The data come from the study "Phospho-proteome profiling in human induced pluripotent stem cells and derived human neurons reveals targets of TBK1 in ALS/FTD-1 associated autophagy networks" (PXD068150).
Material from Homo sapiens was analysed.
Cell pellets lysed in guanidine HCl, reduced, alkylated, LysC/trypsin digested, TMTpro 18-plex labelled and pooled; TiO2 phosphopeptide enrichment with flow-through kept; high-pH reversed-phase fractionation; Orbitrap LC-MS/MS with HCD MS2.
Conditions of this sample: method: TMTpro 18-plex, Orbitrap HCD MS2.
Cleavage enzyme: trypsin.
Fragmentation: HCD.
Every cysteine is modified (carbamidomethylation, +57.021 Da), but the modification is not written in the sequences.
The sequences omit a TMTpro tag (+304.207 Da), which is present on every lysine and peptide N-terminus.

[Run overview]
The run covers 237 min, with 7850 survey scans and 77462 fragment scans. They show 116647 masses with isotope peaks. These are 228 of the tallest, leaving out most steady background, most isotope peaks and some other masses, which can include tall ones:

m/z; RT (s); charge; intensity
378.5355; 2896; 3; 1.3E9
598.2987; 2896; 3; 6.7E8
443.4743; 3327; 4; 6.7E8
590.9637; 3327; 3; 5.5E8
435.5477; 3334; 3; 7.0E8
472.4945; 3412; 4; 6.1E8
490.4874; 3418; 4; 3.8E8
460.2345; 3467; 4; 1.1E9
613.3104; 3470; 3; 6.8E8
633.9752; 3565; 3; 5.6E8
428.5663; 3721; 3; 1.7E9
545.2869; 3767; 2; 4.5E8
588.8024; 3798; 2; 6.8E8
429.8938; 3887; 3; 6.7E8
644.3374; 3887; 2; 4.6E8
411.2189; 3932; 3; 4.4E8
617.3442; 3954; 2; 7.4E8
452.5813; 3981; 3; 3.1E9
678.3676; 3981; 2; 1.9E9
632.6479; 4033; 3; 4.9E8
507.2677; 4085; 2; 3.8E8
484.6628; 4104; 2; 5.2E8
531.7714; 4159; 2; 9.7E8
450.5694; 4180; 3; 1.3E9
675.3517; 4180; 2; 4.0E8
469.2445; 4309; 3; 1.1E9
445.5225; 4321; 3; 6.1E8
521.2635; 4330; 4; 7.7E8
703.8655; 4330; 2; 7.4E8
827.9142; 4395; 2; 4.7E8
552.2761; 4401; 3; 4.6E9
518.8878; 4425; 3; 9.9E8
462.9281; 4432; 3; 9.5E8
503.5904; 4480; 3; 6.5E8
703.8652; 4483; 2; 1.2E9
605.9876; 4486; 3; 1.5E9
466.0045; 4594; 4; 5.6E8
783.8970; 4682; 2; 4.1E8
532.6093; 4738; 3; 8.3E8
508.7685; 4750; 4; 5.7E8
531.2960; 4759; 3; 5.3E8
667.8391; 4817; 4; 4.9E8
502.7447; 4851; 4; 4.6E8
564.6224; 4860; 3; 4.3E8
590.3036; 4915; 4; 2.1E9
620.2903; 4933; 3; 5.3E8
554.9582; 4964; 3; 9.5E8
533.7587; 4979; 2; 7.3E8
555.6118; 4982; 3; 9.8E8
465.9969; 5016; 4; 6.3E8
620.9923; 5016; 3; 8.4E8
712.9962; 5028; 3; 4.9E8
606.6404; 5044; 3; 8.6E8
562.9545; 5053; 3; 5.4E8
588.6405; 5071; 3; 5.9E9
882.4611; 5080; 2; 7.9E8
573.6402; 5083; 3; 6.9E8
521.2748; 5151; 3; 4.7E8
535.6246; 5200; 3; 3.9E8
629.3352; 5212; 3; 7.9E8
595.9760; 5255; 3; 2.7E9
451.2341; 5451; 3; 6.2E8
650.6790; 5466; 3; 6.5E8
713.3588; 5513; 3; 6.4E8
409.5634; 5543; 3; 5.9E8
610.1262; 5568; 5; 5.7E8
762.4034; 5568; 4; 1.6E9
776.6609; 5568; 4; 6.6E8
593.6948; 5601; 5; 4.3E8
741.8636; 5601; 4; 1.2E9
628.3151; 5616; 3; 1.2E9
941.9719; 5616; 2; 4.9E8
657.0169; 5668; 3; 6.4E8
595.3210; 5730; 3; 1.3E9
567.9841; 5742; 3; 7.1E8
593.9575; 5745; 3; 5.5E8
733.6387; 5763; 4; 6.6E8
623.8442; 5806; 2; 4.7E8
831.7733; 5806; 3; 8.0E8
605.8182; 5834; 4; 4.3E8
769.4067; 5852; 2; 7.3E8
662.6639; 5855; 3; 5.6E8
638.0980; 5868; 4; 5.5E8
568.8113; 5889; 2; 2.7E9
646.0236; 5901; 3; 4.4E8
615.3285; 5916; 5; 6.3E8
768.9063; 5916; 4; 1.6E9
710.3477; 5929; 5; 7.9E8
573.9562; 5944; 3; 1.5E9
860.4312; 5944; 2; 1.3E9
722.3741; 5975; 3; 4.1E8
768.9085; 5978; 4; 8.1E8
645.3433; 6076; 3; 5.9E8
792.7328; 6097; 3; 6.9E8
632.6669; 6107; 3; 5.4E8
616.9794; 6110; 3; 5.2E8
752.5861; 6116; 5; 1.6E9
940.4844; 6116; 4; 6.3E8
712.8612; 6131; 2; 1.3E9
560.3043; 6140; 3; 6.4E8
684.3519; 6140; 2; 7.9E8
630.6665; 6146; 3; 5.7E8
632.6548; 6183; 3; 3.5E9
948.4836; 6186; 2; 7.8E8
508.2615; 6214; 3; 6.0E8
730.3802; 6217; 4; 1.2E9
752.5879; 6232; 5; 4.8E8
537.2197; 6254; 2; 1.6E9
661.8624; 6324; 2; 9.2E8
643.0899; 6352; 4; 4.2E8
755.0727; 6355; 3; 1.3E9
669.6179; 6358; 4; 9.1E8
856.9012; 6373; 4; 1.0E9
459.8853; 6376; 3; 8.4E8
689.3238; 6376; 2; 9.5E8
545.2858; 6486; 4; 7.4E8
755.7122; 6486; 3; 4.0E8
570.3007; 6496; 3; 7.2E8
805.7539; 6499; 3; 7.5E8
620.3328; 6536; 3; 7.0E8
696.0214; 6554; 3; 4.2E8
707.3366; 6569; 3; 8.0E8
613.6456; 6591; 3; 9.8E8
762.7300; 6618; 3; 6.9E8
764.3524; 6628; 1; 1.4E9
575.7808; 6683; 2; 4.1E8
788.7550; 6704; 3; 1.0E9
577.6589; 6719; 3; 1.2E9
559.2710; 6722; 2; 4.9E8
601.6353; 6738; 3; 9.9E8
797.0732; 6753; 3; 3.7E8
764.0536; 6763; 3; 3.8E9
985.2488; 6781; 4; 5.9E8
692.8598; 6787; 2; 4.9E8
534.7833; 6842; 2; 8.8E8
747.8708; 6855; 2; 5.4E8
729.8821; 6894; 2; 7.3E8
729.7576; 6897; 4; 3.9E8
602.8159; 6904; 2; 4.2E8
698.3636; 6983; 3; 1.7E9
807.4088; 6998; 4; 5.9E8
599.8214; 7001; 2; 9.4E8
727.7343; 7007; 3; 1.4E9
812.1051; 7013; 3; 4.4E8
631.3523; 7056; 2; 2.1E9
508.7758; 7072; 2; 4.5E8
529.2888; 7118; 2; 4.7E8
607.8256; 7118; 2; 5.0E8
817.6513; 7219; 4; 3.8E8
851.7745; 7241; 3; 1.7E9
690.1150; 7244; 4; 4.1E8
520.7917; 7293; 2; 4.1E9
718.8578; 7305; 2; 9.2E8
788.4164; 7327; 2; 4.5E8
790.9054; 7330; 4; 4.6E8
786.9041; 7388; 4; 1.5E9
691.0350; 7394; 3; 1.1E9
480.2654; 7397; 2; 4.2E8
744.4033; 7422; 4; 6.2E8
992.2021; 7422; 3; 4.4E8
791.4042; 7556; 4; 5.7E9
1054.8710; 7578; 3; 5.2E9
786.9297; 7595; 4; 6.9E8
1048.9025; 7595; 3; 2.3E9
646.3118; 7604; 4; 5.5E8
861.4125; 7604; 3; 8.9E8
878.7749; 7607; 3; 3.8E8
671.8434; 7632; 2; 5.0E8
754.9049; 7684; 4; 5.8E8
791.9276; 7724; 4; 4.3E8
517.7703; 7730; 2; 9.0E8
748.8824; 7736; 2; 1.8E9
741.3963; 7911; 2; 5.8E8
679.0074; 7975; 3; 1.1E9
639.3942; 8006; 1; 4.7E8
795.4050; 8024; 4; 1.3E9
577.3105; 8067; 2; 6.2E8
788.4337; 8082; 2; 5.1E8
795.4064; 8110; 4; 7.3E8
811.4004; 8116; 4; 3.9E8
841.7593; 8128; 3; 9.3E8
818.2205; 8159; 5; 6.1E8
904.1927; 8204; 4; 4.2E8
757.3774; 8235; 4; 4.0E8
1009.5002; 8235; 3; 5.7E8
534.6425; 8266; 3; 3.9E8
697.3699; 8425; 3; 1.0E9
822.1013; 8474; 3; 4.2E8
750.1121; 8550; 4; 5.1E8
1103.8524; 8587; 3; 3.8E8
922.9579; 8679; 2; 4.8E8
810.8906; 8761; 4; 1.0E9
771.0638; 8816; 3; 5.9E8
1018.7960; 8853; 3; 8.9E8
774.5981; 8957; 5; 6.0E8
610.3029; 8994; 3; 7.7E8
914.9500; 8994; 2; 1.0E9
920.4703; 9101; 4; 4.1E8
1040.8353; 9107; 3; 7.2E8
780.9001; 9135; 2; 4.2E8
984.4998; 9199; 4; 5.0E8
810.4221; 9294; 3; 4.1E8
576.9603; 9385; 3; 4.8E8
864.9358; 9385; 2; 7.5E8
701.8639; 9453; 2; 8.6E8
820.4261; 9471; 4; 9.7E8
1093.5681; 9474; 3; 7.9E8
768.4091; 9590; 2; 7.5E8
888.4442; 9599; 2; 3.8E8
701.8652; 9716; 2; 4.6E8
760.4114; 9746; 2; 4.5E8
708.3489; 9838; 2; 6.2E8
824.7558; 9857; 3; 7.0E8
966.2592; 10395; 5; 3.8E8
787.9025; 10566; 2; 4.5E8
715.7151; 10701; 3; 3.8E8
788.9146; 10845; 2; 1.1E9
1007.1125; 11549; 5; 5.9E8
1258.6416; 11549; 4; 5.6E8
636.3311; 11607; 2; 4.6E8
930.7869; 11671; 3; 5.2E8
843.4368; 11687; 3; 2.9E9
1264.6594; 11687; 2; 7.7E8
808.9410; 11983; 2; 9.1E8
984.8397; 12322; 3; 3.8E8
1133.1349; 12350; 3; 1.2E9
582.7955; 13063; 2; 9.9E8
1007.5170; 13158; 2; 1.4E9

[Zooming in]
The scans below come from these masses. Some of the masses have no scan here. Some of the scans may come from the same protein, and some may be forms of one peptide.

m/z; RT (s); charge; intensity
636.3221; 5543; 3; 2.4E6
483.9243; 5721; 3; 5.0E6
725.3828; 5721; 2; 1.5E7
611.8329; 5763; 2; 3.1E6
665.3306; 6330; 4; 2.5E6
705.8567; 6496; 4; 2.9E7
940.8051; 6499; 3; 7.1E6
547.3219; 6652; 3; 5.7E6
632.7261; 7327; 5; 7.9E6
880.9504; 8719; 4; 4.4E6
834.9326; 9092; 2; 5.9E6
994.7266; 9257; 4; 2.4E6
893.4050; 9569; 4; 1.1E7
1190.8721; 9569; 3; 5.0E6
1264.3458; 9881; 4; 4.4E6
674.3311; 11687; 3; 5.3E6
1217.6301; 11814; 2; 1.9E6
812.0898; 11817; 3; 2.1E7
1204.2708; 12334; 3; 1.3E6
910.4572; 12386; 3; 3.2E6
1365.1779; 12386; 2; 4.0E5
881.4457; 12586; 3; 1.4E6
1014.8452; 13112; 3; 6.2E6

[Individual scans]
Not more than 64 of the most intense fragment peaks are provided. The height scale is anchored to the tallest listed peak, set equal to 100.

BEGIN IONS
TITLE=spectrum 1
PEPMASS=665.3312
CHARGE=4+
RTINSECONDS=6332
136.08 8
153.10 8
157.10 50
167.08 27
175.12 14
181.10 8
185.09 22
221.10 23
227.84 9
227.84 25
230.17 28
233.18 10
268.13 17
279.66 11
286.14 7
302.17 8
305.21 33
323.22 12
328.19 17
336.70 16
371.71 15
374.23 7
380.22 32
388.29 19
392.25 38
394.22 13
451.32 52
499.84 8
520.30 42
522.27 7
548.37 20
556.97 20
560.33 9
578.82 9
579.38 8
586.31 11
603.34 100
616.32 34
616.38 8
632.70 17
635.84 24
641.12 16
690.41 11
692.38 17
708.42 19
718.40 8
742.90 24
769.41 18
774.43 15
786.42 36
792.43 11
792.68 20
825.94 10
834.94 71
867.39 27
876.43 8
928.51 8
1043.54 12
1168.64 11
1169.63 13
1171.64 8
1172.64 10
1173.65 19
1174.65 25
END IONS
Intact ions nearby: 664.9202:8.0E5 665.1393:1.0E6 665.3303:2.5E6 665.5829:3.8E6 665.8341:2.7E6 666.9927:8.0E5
Shortlist: {"IACHEEPVM[Oxidation]DLDFDSQK": "90%"}
From: Guanine nucleotide-binding protein subunit beta-like protein 1 (GNB1L, Q9BYB4)
Assigned peaks:
451.32: y1
579.38: y2
928.51: y5
1043.54: y6
522.27: y6^2
578.82: y7^2
786.42: b4

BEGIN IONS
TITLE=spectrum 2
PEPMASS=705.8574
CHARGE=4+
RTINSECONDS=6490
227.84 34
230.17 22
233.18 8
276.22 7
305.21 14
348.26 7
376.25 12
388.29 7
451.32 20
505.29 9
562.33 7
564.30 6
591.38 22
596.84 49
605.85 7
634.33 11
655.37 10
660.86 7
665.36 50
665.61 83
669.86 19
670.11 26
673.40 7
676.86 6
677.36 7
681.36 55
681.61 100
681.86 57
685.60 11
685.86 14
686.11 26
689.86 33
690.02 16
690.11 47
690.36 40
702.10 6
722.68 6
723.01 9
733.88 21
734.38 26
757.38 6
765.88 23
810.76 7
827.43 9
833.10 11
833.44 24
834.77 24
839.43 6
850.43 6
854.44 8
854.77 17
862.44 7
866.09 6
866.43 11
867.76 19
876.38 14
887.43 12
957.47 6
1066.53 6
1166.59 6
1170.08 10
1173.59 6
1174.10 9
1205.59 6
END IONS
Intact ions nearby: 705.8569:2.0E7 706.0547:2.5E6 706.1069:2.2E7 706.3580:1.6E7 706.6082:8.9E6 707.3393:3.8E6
Shortlist: {"AEEGKS[Phospho]PFRESSGDGM[Oxidation]K": "98%"}
From: Zinc finger protein 609 (ZNF609, O15014)
Assigned peaks:
451.32: y1
655.37: y3
827.43: y5
765.88: y11^2
376.25: b1
505.29: b2
634.33: b3
562.33: b5^2
564.30: b9^3
722.68: b14^3
591.38: y3-CH4SO
1066.53: y8-CH4SO
733.88: y11-CH4SO^2
1174.10: y16-H3PO4^2
596.84: b6-H3PO4^2
348.26: a1
681.36: precursor-H3PO4^4
689.86: precursor-CH4SO^4
305.21: tag ion
681.61: precursor-H3PO4^4+i
681.86: precursor-H3PO4^4+2i
690.11: precursor-CH4SO^4+i
690.36: precursor-CH4SO^4+2i
723.01: b14^3+i
734.38: y11-CH4SO^2+i

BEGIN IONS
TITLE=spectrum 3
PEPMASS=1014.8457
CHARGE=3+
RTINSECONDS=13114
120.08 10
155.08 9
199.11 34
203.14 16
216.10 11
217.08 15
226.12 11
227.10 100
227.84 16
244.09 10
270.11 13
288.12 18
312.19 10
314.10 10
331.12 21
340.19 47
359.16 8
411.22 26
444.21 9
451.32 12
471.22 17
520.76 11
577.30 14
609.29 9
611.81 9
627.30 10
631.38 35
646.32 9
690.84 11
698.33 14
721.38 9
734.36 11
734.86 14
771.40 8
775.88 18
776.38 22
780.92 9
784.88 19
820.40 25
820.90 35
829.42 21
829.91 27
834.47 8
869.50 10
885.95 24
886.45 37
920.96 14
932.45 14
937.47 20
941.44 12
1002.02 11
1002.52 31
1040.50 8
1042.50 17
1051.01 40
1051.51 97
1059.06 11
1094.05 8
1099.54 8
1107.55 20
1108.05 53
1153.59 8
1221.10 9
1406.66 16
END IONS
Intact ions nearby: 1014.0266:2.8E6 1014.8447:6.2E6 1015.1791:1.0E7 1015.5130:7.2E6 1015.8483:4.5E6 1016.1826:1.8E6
Shortlist: {"TRS[Phospho]PDVISSASTALSQDIPEIASEAL": "75%", "T[Phospho]RSPDVISSASTALSQDIPEIASEAL": "5%", "none of these": "20%"}
From: Enhancer of mRNA-decapping protein 4 (EDC4, Q6P2E9), if the peptide is right
Assigned peaks under the best match:
203.14: y2
829.42: y8
941.44: b5
471.22: b5^2
1040.50: b6
520.76: b6^2
1153.59: b7
577.30: b7^2
885.95: b14^2
1051.01: b17^2
1107.55: b18^2
631.38: b3-H3PO4
611.81: b8-H2O^2
690.84: b10-H2O^2
734.36: b11-H2O^2
784.88: b12-H2O^2
820.40: b13-H2O^2
1002.02: b17-H3PO4^2
1042.50: b17-NH3^2
270.11: ASE-H2O internal
288.12: ASE internal
331.12: SQD internal
340.19: IPE internal
359.16: ASEA internal
411.22: PEIA internal
444.21: LSQD internal
627.30: PEIASE internal
734.86: b11-H2O^2+i
820.90: b13-H2O^2+i
886.45: b14^2+i
1051.51: b17^2+i

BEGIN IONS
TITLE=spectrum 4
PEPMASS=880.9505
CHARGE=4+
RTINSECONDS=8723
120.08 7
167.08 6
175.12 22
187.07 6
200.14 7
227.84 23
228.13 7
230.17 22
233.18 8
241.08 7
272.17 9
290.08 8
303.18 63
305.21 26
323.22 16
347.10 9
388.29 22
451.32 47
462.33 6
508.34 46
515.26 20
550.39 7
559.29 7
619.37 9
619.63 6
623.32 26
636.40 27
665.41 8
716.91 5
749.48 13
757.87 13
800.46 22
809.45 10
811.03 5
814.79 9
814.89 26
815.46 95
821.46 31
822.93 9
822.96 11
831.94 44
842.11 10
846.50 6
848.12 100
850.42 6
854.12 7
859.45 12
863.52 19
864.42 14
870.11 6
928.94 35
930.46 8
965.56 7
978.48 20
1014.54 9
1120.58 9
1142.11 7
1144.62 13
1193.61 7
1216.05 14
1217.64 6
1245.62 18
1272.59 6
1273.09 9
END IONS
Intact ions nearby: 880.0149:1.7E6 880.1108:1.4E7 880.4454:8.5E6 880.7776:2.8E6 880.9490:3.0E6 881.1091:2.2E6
Shortlist: {"EREHNFQPGDNVEVCEGELINLQGK with an M+1 precursor": "99%"}
From: Transcription elongation factor SPT5 (SUPT5H, O00267)
Assigned peaks:
451.32: y1
508.34: y2
636.40: y3
749.48: y4
863.52: y5
559.29: b6^2
1245.62: b7
623.32: b7^2
757.87: b10^2
814.89: b11^2
864.42: b12^2
928.94: b13^2
619.63: b13^3
978.48: b14^2
1216.05: b18^2
811.03: b18^3
1272.59: b19^2
619.37: y3-NH3
846.50: y5-NH3
1217.64: a7
347.10: CEG internal
120.08: immonium F
305.21: tag ion
1273.09: b19^2+i

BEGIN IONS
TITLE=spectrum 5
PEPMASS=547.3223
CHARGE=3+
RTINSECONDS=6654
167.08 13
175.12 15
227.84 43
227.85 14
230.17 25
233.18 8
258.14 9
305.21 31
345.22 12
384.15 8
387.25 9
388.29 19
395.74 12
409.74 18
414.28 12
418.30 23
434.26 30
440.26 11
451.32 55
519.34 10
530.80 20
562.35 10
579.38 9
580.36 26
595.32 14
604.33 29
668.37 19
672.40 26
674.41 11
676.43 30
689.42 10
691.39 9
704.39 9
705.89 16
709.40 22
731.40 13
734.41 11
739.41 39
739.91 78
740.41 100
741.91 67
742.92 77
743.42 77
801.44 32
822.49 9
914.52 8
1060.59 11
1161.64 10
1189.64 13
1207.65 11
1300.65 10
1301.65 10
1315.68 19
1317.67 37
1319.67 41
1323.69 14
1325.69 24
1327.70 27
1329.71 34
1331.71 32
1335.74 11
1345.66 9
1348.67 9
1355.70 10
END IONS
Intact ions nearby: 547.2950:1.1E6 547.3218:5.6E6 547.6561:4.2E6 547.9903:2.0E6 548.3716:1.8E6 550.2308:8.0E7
Shortlist: {"LRDEIEEK": "99%"}
From: Kinesin heavy chain isoform 5C (KIF5C, O60282)
Assigned peaks:
451.32: y1
580.36: y2
709.40: y3
822.49: y4
418.30: b1
689.42: b3
345.22: b3^2
409.74: b4^2
1060.59: b6
530.80: b6^2
1189.64: b7
595.32: b7^2
562.35: y2-H2O
691.39: y3-H2O
672.40: b3-NH3
801.44: b4-NH3
914.52: b5-NH3
1161.64: a7
305.21: tag ion

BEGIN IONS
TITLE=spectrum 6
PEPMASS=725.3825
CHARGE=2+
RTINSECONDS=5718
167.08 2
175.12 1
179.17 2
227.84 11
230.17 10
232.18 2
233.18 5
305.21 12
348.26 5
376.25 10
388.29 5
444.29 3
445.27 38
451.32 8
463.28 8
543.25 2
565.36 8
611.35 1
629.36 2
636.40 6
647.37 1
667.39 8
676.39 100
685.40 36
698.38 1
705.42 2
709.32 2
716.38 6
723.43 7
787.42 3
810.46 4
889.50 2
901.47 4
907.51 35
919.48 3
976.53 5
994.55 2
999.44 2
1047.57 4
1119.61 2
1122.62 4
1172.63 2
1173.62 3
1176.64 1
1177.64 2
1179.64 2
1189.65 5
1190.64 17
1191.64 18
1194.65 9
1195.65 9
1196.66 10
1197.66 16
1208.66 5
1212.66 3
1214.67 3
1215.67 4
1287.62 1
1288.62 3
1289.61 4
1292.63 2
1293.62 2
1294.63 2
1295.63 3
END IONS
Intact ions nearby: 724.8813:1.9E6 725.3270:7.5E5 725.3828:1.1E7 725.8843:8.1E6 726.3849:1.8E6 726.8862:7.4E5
Shortlist: {"AS[Phospho]PSSANK": "99%"}
From: Zinc finger protein 609 (ZNF609, O15014)
Assigned peaks:
451.32: y1
565.36: y2
636.40: y3
723.43: y4
810.46: y5
907.51: y6
376.25: b1
543.25: b2
999.44: b7
705.42: y4-H2O
889.50: y6-H2O
976.53: y7-H3PO4
445.27: b2-H3PO4
629.36: b4-H3PO4
709.32: b4-H2O
787.42: b6-H3PO4
901.47: b7-H3PO4
348.26: a1
676.39: precursor-H3PO4^2
716.38: precursor-H2O^2
305.21: tag ion

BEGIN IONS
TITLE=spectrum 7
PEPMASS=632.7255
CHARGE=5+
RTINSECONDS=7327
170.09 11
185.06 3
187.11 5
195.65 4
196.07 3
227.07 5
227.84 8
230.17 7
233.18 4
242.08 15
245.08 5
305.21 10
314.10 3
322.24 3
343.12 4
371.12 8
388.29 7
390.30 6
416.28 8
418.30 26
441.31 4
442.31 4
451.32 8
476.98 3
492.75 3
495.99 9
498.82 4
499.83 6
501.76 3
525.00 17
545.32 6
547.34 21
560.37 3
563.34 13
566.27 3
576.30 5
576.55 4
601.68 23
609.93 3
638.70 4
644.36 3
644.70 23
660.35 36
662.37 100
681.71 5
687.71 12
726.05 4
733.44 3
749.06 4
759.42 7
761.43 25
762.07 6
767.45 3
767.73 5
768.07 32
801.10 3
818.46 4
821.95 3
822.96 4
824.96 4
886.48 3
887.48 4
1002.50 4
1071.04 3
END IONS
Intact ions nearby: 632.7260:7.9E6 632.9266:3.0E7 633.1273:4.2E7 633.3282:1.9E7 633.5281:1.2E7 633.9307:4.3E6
Shortlist: no peptide assigned

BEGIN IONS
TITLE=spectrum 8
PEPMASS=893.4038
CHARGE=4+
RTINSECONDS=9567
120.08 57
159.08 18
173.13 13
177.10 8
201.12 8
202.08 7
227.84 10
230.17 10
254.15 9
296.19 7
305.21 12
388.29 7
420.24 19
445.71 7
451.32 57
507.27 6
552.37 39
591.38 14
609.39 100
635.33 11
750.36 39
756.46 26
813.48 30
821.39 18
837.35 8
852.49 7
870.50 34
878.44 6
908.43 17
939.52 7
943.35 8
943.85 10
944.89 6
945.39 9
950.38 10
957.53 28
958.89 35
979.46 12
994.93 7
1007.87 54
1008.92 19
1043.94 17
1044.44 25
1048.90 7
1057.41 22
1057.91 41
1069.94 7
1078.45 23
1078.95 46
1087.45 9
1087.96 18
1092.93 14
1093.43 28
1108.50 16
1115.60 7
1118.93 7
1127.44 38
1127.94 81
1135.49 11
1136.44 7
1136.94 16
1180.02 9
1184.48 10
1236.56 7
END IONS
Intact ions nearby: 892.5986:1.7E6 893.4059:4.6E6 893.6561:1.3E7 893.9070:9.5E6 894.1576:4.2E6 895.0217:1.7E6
Shortlist: {"DSQDASAEQS[Phospho]DHDDEVASLASASGGFGTK": "99%"}
From: Enhancer of mRNA-decapping protein 4 (EDC4, Q6P2E9)
Assigned peaks:
451.32: y1
552.37: y2
609.39: y3
756.46: y4
813.48: y5
870.50: y6
957.53: y7
1115.60: y9
420.24: b1
507.27: b2
635.33: b3
750.36: b4
821.39: b5
908.43: b6
979.46: b7
1108.50: b8
1236.56: b9
943.35: b14^2
1007.87: b15^2
1057.41: b16^2
1092.93: b17^2
1136.44: b18^2
591.38: y3-H2O
296.19: y3-H2O^2
852.49: y6-H2O
939.52: y7-H2O
958.89: b15-H3PO4^2
1048.90: b16-NH3^2
1043.94: b17-H3PO4^2
1087.45: b18-H3PO4^2
1127.44: b18-H2O^2
1127.94: b18-NH3^2
1184.48: b19-NH3^2
159.08: AS internal
173.13: SL-CO internal
201.12: SL internal
202.08: SGG internal
120.08: immonium F
305.21: tag ion
943.85: b14^2+i
1044.44: b17-H3PO4^2+i
1057.91: b16^2+i
1087.96: b18-H3PO4^2+i
1093.43: b17^2+i
1136.94: b18^2+i

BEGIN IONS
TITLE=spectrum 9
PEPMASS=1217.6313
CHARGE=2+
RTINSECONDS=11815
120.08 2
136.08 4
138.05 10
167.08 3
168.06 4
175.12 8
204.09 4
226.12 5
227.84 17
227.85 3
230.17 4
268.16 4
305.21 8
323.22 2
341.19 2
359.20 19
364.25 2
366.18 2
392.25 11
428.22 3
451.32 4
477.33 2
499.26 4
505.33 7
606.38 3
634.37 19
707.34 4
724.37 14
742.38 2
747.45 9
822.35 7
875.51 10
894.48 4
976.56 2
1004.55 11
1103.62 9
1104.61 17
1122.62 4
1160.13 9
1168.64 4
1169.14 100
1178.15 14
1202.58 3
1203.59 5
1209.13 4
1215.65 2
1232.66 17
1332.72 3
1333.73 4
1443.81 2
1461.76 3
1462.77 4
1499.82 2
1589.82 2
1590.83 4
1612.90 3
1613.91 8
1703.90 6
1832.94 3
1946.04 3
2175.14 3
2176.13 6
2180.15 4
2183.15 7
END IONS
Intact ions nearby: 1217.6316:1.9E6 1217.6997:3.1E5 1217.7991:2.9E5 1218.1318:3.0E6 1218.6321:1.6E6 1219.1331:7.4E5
Shortlist: {"SLELQEVEPLGLPQAS[Phospho]PSR": "98%"}
From: Enhancer of mRNA-decapping protein 4 (EDC4, Q6P2E9)
Assigned peaks:
175.12: y1
359.20: y3
822.35: y7
1202.58: y11
392.25: b1
505.33: b2
634.37: b3
747.45: b4
875.51: b5
1004.55: b6
1103.62: b7
1232.66: b8
1499.82: b11
1612.90: b12
341.19: y3-H2O
428.22: y4-H3PO4
499.26: y5-H3PO4
724.37: y7-H3PO4
894.48: y9-H3PO4
1104.61: y11-H3PO4
1332.72: y13-H3PO4
707.34: y13-NH3^2
1461.76: y14-H3PO4
1589.82: y15-H3PO4
1215.65: b8-NH3
364.25: a1
477.33: a2
606.38: a3
976.56: a6
1168.64: precursor-H3PO4^2
226.12: PQ internal
268.16: PLG internal
305.21: tag ion
1333.73: y13-H3PO4+i
1462.77: y14-H3PO4+i

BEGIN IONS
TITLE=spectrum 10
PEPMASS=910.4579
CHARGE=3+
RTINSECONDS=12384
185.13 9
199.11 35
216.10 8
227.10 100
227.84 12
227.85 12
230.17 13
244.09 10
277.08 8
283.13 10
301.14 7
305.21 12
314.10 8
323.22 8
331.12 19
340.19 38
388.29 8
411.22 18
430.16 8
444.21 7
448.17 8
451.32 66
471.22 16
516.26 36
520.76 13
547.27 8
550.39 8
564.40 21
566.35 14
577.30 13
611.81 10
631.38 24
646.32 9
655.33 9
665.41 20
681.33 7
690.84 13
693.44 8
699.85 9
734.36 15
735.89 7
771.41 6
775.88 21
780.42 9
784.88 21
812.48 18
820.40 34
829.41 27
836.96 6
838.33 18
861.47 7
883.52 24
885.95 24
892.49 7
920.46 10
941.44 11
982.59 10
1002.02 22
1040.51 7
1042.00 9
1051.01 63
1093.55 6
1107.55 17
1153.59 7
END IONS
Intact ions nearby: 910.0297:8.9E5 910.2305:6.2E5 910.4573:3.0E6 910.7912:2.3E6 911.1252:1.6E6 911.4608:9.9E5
Shortlist: {"TRS[Phospho]PDVISSASTALSQDIPEIAS": "85%", "none of these": "15%"}
From: Enhancer of mRNA-decapping protein 4 (EDC4, Q6P2E9)
Assigned peaks:
516.26: y5
941.44: b5
471.22: b5^2
1040.51: b6
520.76: b6^2
1153.59: b7
577.30: b7^2
699.85: b10^2
829.41: b13^2
885.95: b14^2
1051.01: b17^2
1107.55: b18^2
631.38: b3-H3PO4
611.81: b8-H2O^2
655.33: b9-H2O^2
690.84: b10-H2O^2
734.36: b11-H2O^2
784.88: b12-H2O^2
780.42: b13-H3PO4^2
820.40: b13-H2O^2
836.96: b14-H3PO4^2
920.46: b15-H2O^2
1002.02: b17-H3PO4^2
1042.00: b17-H2O^2
331.12: SQD internal
340.19: IPE internal
411.22: PEIA internal
444.21: LSQD internal
305.21: tag ion

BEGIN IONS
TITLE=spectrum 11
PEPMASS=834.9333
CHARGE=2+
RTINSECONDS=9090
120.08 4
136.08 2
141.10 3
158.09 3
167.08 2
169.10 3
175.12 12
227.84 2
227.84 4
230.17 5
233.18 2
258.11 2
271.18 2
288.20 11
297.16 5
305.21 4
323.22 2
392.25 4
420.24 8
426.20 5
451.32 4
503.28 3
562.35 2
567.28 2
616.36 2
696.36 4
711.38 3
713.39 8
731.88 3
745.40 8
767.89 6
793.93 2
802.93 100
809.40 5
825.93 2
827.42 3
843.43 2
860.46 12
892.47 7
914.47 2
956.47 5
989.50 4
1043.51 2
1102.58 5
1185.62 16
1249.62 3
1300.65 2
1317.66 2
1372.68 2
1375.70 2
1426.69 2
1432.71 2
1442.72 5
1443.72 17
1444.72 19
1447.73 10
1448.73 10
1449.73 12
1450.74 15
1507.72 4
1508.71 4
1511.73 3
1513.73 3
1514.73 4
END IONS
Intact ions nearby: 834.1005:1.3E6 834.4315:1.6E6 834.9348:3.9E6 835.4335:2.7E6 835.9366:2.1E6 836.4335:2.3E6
Shortlist: {"DM[Oxidation]LEFPAQELR": "99%"}
From: Transcription elongation factor SPT5 (SUPT5H, O00267)
Assigned peaks:
175.12: y1
288.20: y2
713.39: y6
860.46: y7
989.50: y8
1102.58: y9
1249.62: y10
420.24: b1
567.28: b2
809.40: b4
956.47: b5
158.09: y1-NH3
271.18: y2-NH3
696.36: y6-NH3
843.43: y7-NH3
1185.62: y10-CH4SO
503.28: b2-CH4SO
616.36: b3-CH4SO
745.40: b4-CH4SO
892.47: b5-CH4SO
1317.66: b9-CH4SO
392.25: a1
802.93: precursor-CH4SO^2
825.93: precursor-H2O^2
297.16: PAQ internal
426.20: PAQE internal
120.08: immonium F
305.21: tag ion

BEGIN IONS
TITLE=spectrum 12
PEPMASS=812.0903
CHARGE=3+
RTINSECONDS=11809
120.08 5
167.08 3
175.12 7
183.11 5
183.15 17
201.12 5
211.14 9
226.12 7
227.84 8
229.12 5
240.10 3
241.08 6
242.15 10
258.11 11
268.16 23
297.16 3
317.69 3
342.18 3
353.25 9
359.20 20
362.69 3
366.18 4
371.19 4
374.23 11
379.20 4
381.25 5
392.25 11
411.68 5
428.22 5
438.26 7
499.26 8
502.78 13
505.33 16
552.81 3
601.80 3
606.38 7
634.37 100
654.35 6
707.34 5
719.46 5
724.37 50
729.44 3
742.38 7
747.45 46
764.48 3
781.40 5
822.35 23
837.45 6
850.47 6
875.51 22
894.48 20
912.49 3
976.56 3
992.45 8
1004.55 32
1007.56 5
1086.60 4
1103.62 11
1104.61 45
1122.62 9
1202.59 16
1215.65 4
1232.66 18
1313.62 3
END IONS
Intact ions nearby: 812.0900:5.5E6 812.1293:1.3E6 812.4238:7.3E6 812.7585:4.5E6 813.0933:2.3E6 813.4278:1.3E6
Same neutral mass as scan 9, in a different charge state and at about the same time. Shared peaks include that scan's b5, b6, b7, b8, y1, y3, y7 and y11.
Shortlist: {"SLELQEVEPLGLPQAS[Phospho]PSR": "99%"}
From: Enhancer of mRNA-decapping protein 4 (EDC4, Q6P2E9)
Assigned peaks:
175.12: y1
359.20: y3
822.35: y7
411.68: y7^2
992.45: y9
1202.59: y11
601.80: y11^2
392.25: b1
505.33: b2
634.37: b3
747.45: b4
875.51: b5
1004.55: b6
1103.62: b7
1232.66: b8
342.18: y3-NH3
428.22: y4-H3PO4
499.26: y5-H3PO4
724.37: y7-H3PO4
362.69: y7-H3PO4^2
837.45: y8-H3PO4
894.48: y9-H3PO4
1007.56: y10-H3PO4
1104.61: y11-H3PO4
552.81: y11-H3PO4^2
1313.62: y12-H2O
707.34: y13-NH3^2
729.44: b4-H2O
1086.60: b7-NH3
1215.65: b8-NH3
606.38: a3
719.46: a4
976.56: a6
183.15: PL-CO internal
201.12: EV-CO internal
211.14: PL internal
226.12: PQ internal
229.12: EV internal
240.10: QE-H2O internal
242.15: LQ internal
258.11: QE internal
268.16: PLG internal
297.16: PQA internal
371.19: ELQ internal
381.25: PLGL internal

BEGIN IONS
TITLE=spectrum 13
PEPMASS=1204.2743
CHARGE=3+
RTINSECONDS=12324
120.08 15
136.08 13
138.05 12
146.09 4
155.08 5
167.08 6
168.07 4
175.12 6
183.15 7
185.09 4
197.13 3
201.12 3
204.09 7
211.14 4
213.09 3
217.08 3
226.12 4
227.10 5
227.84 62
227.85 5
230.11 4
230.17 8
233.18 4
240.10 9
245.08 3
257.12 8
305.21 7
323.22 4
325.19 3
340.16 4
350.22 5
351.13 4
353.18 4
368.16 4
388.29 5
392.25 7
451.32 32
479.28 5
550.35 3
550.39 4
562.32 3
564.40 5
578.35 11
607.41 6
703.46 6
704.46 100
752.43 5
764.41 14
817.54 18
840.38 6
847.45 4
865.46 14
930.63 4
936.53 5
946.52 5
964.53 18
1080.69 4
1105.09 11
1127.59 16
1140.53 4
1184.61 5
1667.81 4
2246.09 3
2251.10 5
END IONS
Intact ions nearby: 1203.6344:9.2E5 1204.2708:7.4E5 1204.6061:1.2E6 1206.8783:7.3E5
Shortlist: {"SSVGETVYGGS[Phospho]DELSDDITQQQLLPGVK": "75%", "SSVGETVYGGSDELS[Phospho]DDITQQQLLPGVK": "10%", "SSVGETVYGGSDELSDDIT[Phospho]QQQLLPGVK": "10%"}
From: Transcription elongation factor SPT5 (SUPT5H, O00267)
Assigned peaks under the best match:
451.32: y1
550.39: y2
607.41: y3
704.46: y4
817.54: y5
930.63: y6
392.25: b1
479.28: b2
578.35: b3
764.41: b5
865.46: b6
964.53: b7
1127.59: b8
1184.61: b9
847.45: b6-H2O
946.52: b7-H2O
1667.81: b14-H3PO4
550.35: a3
936.53: a7
155.08: PG internal
183.15: LP-CO internal
201.12: TV internal
211.14: LP internal
217.08: DE-CO internal
230.11: TQ internal
245.08: DE internal
257.12: QQ internal
136.08: immonium Y
305.21: tag ion

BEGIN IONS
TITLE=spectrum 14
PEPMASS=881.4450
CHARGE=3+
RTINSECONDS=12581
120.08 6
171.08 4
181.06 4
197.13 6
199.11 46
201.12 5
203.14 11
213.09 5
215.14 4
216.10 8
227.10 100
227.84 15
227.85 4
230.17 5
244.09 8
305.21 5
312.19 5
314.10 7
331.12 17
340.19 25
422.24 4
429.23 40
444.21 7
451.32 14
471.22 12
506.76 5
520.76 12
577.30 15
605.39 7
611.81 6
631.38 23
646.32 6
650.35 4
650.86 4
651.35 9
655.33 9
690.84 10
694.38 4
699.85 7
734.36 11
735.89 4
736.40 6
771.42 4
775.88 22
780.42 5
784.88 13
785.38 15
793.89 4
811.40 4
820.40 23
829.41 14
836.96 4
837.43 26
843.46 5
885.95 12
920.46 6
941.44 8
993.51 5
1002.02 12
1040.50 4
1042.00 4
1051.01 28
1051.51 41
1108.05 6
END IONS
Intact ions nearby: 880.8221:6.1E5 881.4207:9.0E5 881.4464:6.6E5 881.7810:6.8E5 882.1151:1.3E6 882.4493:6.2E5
Relative to scan 10, this peptide measures about 87.04 Da lighter. Recurring here: scan 10's b5^2, b6, b6^2, b7^2, b10^2, b13^2, b14^2 and b17^2. Shifted by that mass: scan 10's y5 to 429.23 (y4 here).
Shortlist: {"TRS[Phospho]PDVISSASTALSQDIPEIA": "95%"}
From: Enhancer of mRNA-decapping protein 4 (EDC4, Q6P2E9)
Assigned peaks:
203.14: y2
429.23: y4
941.44: b5
471.22: b5^2
1040.50: b6
520.76: b6^2
577.30: b7^2
699.85: b10^2
793.89: b12^2
829.41: b13^2
885.95: b14^2
1051.01: b17^2
631.38: b3-H3PO4
843.46: b5-H3PO4
422.24: b5-H3PO4^2
611.81: b8-H2O^2
655.33: b9-H2O^2
650.86: b10-H3PO4^2
690.84: b10-H2O^2
694.38: b11-H3PO4^2
734.36: b11-H2O^2
784.88: b12-H2O^2
780.42: b13-H3PO4^2
820.40: b13-H2O^2
836.96: b14-H3PO4^2
920.46: b15-H2O^2
1002.02: b17-H3PO4^2
1042.00: b17-H2O^2
199.11: PE-CO internal
201.12: IS internal
213.09: PD internal
216.10: SQ internal
227.10: PE internal
244.09: QD internal
331.12: SQD internal
340.19: IPE internal
444.21: LSQD internal
305.21: tag ion
785.38: b12-H2O^2+i
1051.51: b17^2+i

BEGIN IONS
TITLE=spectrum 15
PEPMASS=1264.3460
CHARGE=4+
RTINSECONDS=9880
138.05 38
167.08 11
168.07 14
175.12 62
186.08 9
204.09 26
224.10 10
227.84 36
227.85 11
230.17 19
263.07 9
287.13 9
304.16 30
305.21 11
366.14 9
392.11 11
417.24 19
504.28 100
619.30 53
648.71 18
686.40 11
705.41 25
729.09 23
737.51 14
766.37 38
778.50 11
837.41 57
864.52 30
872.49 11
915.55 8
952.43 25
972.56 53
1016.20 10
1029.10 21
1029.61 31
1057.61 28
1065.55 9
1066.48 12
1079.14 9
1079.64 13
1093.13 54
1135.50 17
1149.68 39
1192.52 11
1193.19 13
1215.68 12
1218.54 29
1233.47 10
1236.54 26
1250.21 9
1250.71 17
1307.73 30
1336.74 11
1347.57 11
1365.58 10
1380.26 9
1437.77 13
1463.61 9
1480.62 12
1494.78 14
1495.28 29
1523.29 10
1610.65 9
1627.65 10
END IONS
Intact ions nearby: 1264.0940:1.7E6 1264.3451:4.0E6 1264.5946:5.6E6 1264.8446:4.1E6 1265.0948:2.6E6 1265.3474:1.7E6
Shortlist: {"KKLSGEGDTDLGALSNDGSDDGPSVM[Oxidation]DETS[Phospho]NDAFDSLER with an M+1 precursor": "98%"}
From: Zinc finger protein 609 (ZNF609, O15014)
Assigned peaks:
175.12: y1
304.16: y2
417.24: y3
504.28: y4
619.30: y5
766.37: y6
837.41: y7
952.43: y8
1066.48: y9
1233.47: y10
737.51: b1
778.50: b6^2
864.52: b8^2
972.56: b10^2
648.71: b10^3
1029.10: b11^2
686.40: b11^3
1057.61: b12^2
705.41: b12^3
1093.13: b13^2
729.09: b13^3
1149.68: b14^2
1193.19: b15^2
1250.21: b16^2
1307.73: b17^2
1494.78: b21^2
1523.29: b22^2
287.13: y2-NH3
1135.50: y10-H3PO4
1236.54: y11-H3PO4
1365.58: y12-H3PO4
1480.62: y13-H3PO4
1627.65: y14-H3PO4
263.07: M[Oxidation]D internal
392.11: M[Oxidation]DE internal
305.21: tag ion
1029.61: b11^2+i
1250.71: b16^2+i
1495.28: b21^2+i

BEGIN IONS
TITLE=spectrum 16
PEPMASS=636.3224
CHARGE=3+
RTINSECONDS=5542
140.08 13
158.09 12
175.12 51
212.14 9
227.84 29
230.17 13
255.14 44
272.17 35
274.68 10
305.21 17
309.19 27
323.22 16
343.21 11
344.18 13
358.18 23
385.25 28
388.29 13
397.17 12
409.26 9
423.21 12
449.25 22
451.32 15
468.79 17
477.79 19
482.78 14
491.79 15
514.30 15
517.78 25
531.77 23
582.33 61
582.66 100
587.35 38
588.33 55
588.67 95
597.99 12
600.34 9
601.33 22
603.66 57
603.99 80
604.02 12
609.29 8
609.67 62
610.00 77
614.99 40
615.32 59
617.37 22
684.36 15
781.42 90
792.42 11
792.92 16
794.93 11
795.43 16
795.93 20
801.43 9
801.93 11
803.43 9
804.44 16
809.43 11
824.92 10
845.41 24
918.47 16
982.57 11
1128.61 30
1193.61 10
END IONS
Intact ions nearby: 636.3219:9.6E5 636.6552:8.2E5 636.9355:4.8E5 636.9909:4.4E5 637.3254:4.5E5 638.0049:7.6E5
Shortlist: {"SRS[Phospho]PLHPM[Oxidation]SEIPR": "90%", "S[Phospho]RSPLHPM[Oxidation]SEIPR": "5%"}
From: E3 ubiquitin-protein ligase RLIM (RLIM, Q9NVW2)
Assigned peaks under the best match:
175.12: y1
272.17: y2
385.25: y3
514.30: y4
601.33: y5
845.41: y7
423.21: y7^2
274.68: b2^2
358.18: b3^2
531.77: b6^2
158.09: y1-NH3
255.14: y2-NH3
684.36: y6-CH4SO
781.42: y7-CH4SO
918.47: y8-CH4SO
1128.61: y10-CH4SO
617.37: b3-H3PO4
309.19: b3-H3PO4^2
482.78: b6-H3PO4^2
603.66: precursor-H3PO4^3
614.99: precursor-CH4SO^3
305.21: tag ion
603.99: precursor-H3PO4^3+i
615.32: precursor-CH4SO^3+i

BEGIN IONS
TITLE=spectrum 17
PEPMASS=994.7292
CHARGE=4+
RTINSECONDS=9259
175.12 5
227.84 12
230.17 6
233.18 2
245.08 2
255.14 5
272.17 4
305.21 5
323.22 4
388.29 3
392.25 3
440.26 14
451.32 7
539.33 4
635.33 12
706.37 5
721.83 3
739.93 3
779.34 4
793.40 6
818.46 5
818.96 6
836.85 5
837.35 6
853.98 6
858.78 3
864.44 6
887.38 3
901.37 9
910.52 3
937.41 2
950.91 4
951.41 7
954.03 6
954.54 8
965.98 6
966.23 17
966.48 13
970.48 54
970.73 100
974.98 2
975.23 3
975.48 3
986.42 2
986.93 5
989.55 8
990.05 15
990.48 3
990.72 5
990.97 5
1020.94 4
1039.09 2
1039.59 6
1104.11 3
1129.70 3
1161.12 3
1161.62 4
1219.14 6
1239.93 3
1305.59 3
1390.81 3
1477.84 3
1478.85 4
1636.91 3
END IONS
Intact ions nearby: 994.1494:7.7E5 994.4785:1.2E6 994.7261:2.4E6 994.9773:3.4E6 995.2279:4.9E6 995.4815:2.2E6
Shortlist: {"SQDASAEQS[Phospho]DHDDEVASLASASGGFGTKVPAPR": "98%"}
From: Enhancer of mRNA-decapping protein 4 (EDC4, Q6P2E9)
Assigned peaks:
175.12: y1
272.17: y2
440.26: y4
539.33: y5
1129.70: y8
1390.81: y11
1477.84: y12
818.46: y14^2
853.98: y15^2
910.52: y16^2
954.03: y17^2
989.55: y18^2
1039.09: y19^2
1161.12: y21^2
392.25: b1
635.33: b3
706.37: b4
793.40: b5
864.44: b6
255.14: y2-NH3
1305.59: b10-H3PO4
721.83: b11-H3PO4^2
779.34: b12-H3PO4^2
836.85: b13-H3PO4^2
901.37: b14-H3PO4^2
950.91: b15-H3PO4^2
986.42: b16-H3PO4^2
990.48: precursor-NH3^4
305.21: tag ion
818.96: y14^2+i
837.35: b13-H3PO4^2+i
951.41: b15-H3PO4^2+i
954.54: y17^2+i
986.93: b16-H3PO4^2+i
990.05: y18^2+i
990.72: precursor-NH3^4+i
990.97: precursor-NH3^4+2i
1161.62: y21^2+i
1478.85: y12+i

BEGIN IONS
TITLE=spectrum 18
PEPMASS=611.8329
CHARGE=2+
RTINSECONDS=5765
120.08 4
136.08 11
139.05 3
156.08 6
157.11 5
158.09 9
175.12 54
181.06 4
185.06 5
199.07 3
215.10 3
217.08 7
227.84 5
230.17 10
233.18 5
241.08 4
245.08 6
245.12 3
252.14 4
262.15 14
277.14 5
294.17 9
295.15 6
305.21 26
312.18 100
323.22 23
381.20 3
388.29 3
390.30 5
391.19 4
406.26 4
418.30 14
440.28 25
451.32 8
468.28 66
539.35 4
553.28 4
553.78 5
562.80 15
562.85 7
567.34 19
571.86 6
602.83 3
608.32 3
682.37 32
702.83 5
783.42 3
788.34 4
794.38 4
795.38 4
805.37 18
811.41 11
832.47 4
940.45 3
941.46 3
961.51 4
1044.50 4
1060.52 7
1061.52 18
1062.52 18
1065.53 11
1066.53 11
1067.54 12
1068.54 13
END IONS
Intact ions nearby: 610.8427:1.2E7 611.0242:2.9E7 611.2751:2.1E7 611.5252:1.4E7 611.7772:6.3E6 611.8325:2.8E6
Shortlist: {"LPTSEESR": "99%"}
From: Zinc finger protein 609 (ZNF609, O15014)
Assigned peaks:
175.12: y1
262.15: y2
391.19: y3
805.37: y7
418.30: b1
832.47: b5
961.51: b6
157.11: y1-H2O
158.09: y1-NH3
245.12: y2-NH3
788.34: y7-NH3
390.30: a1
602.83: precursor-H2O^2
305.21: tag ion

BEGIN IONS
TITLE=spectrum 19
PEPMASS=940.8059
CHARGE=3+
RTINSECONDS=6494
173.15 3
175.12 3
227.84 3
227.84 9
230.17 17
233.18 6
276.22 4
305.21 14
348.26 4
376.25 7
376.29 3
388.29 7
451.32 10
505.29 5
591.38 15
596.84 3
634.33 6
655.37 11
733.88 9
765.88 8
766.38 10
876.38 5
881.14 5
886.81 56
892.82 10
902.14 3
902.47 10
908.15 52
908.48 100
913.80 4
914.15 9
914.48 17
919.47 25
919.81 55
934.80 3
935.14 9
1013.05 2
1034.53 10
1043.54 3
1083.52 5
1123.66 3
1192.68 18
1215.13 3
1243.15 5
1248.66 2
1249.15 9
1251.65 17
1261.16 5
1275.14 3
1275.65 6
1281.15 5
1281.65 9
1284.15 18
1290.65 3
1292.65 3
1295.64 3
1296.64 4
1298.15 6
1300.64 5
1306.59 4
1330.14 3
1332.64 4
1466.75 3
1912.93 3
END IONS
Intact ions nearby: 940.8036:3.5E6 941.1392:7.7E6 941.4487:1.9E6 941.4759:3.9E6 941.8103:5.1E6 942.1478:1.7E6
Same neutral mass as scan 2, at another charge and at about the same time. Shared peaks include that scan's b1, b2, b3, y1, y3 and y11^2.
Shortlist: {"AEEGKS[Phospho]PFRESSGDGM[Oxidation]K": "90%"}
From: Zinc finger protein 609 (ZNF609, O15014)
Assigned peaks:
451.32: y1
655.37: y3
765.88: y11^2
376.25: b1
505.29: b2
634.33: b3
1123.66: b5
1290.65: b6
1083.52: b14^2
591.38: y3-CH4SO
1466.75: y11-CH4SO
733.88: y11-CH4SO^2
1192.68: b6-H3PO4
596.84: b6-H3PO4^2
1034.53: b14-H3PO4^2
348.26: a1
908.15: precursor-H3PO4^3
919.47: precursor-CH4SO^3
934.80: precursor-H2O^3
935.14: precursor-NH3^3
305.21: tag ion
766.38: y11^2+i
908.48: precursor-H3PO4^3+i
919.81: precursor-CH4SO^3+i

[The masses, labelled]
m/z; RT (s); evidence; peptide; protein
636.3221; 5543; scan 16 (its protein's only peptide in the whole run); SRS[Phospho]PLHPM[Oxidation]SEIPR (site uncertain); RLIM (rests on one peptide)
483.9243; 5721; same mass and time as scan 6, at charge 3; AS[Phospho]PSSANK; ZNF609
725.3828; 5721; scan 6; AS[Phospho]PSSANK; ZNF609
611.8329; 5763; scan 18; LPTSEESR; ZNF609
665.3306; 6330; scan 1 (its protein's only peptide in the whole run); IACHEEPVM[Oxidation]DLDFDSQK; GNB1L (rests on one peptide)
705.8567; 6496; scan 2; AEEGKS[Phospho]PFRESSGDGM[Oxidation]K; ZNF609
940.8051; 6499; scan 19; AEEGKS[Phospho]PFRESSGDGM[Oxidation]K; ZNF609
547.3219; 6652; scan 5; LRDEIEEK; KIF5C
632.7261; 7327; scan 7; unassigned; -
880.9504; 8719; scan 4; EREHNFQPGDNVEVCEGELINLQGK with an M+1 precursor; SUPT5H
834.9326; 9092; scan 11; DM[Oxidation]LEFPAQELR; SUPT5H
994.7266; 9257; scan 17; SQDASAEQS[Phospho]DHDDEVASLASASGGFGTKVPAPR; EDC4
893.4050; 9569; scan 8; DSQDASAEQS[Phospho]DHDDEVASLASASGGFGTK; EDC4
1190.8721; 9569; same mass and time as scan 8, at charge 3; DSQDASAEQS[Phospho]DHDDEVASLASASGGFGTK; EDC4
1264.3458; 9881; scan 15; KKLSGEGDTDLGALSNDGSDDGPSVM[Oxidation]DETS[Phospho]NDAFDSLER with an M+1 precursor; ZNF609
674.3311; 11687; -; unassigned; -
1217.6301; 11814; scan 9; SLELQEVEPLGLPQAS[Phospho]PSR; EDC4
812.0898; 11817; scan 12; SLELQEVEPLGLPQAS[Phospho]PSR; EDC4
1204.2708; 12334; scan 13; SSVGETVYGGS[Phospho]DELSDDITQQQLLPGVK (site uncertain); SUPT5H
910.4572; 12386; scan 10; TRS[Phospho]PDVISSASTALSQDIPEIAS; EDC4
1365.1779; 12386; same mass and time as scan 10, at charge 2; TRS[Phospho]PDVISSASTALSQDIPEIAS; EDC4
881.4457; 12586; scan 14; TRS[Phospho]PDVISSASTALSQDIPEIA; EDC4
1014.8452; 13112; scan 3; TRS[Phospho]PDVISSASTALSQDIPEIASEAL (uncertain); EDC4, if the peptide is right

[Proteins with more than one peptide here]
- Scans 2, 6, 15, 18 and 19: 4 peptides of Zinc finger protein 609 (ZNF609, O15014). These scans cover residues 432-439, 591-629, 753-769 and 1193-1200 of its 1411 residues.
- Scans 4, 11 and 13: 3 peptides of Transcription elongation factor SPT5 (SUPT5H, O00267). These scans cover residues 148-175, 415-439 and 459-469 of its 1087 residues.
- Scans 8, 9, 10, 12, 14 and 17: 5 peptides of Enhancer of mRNA-decapping protein 4 (EDC4, Q6P2E9). These scans cover residues 708-749 and 870-903 of its 1401 residues. Scan 3 may belong here too.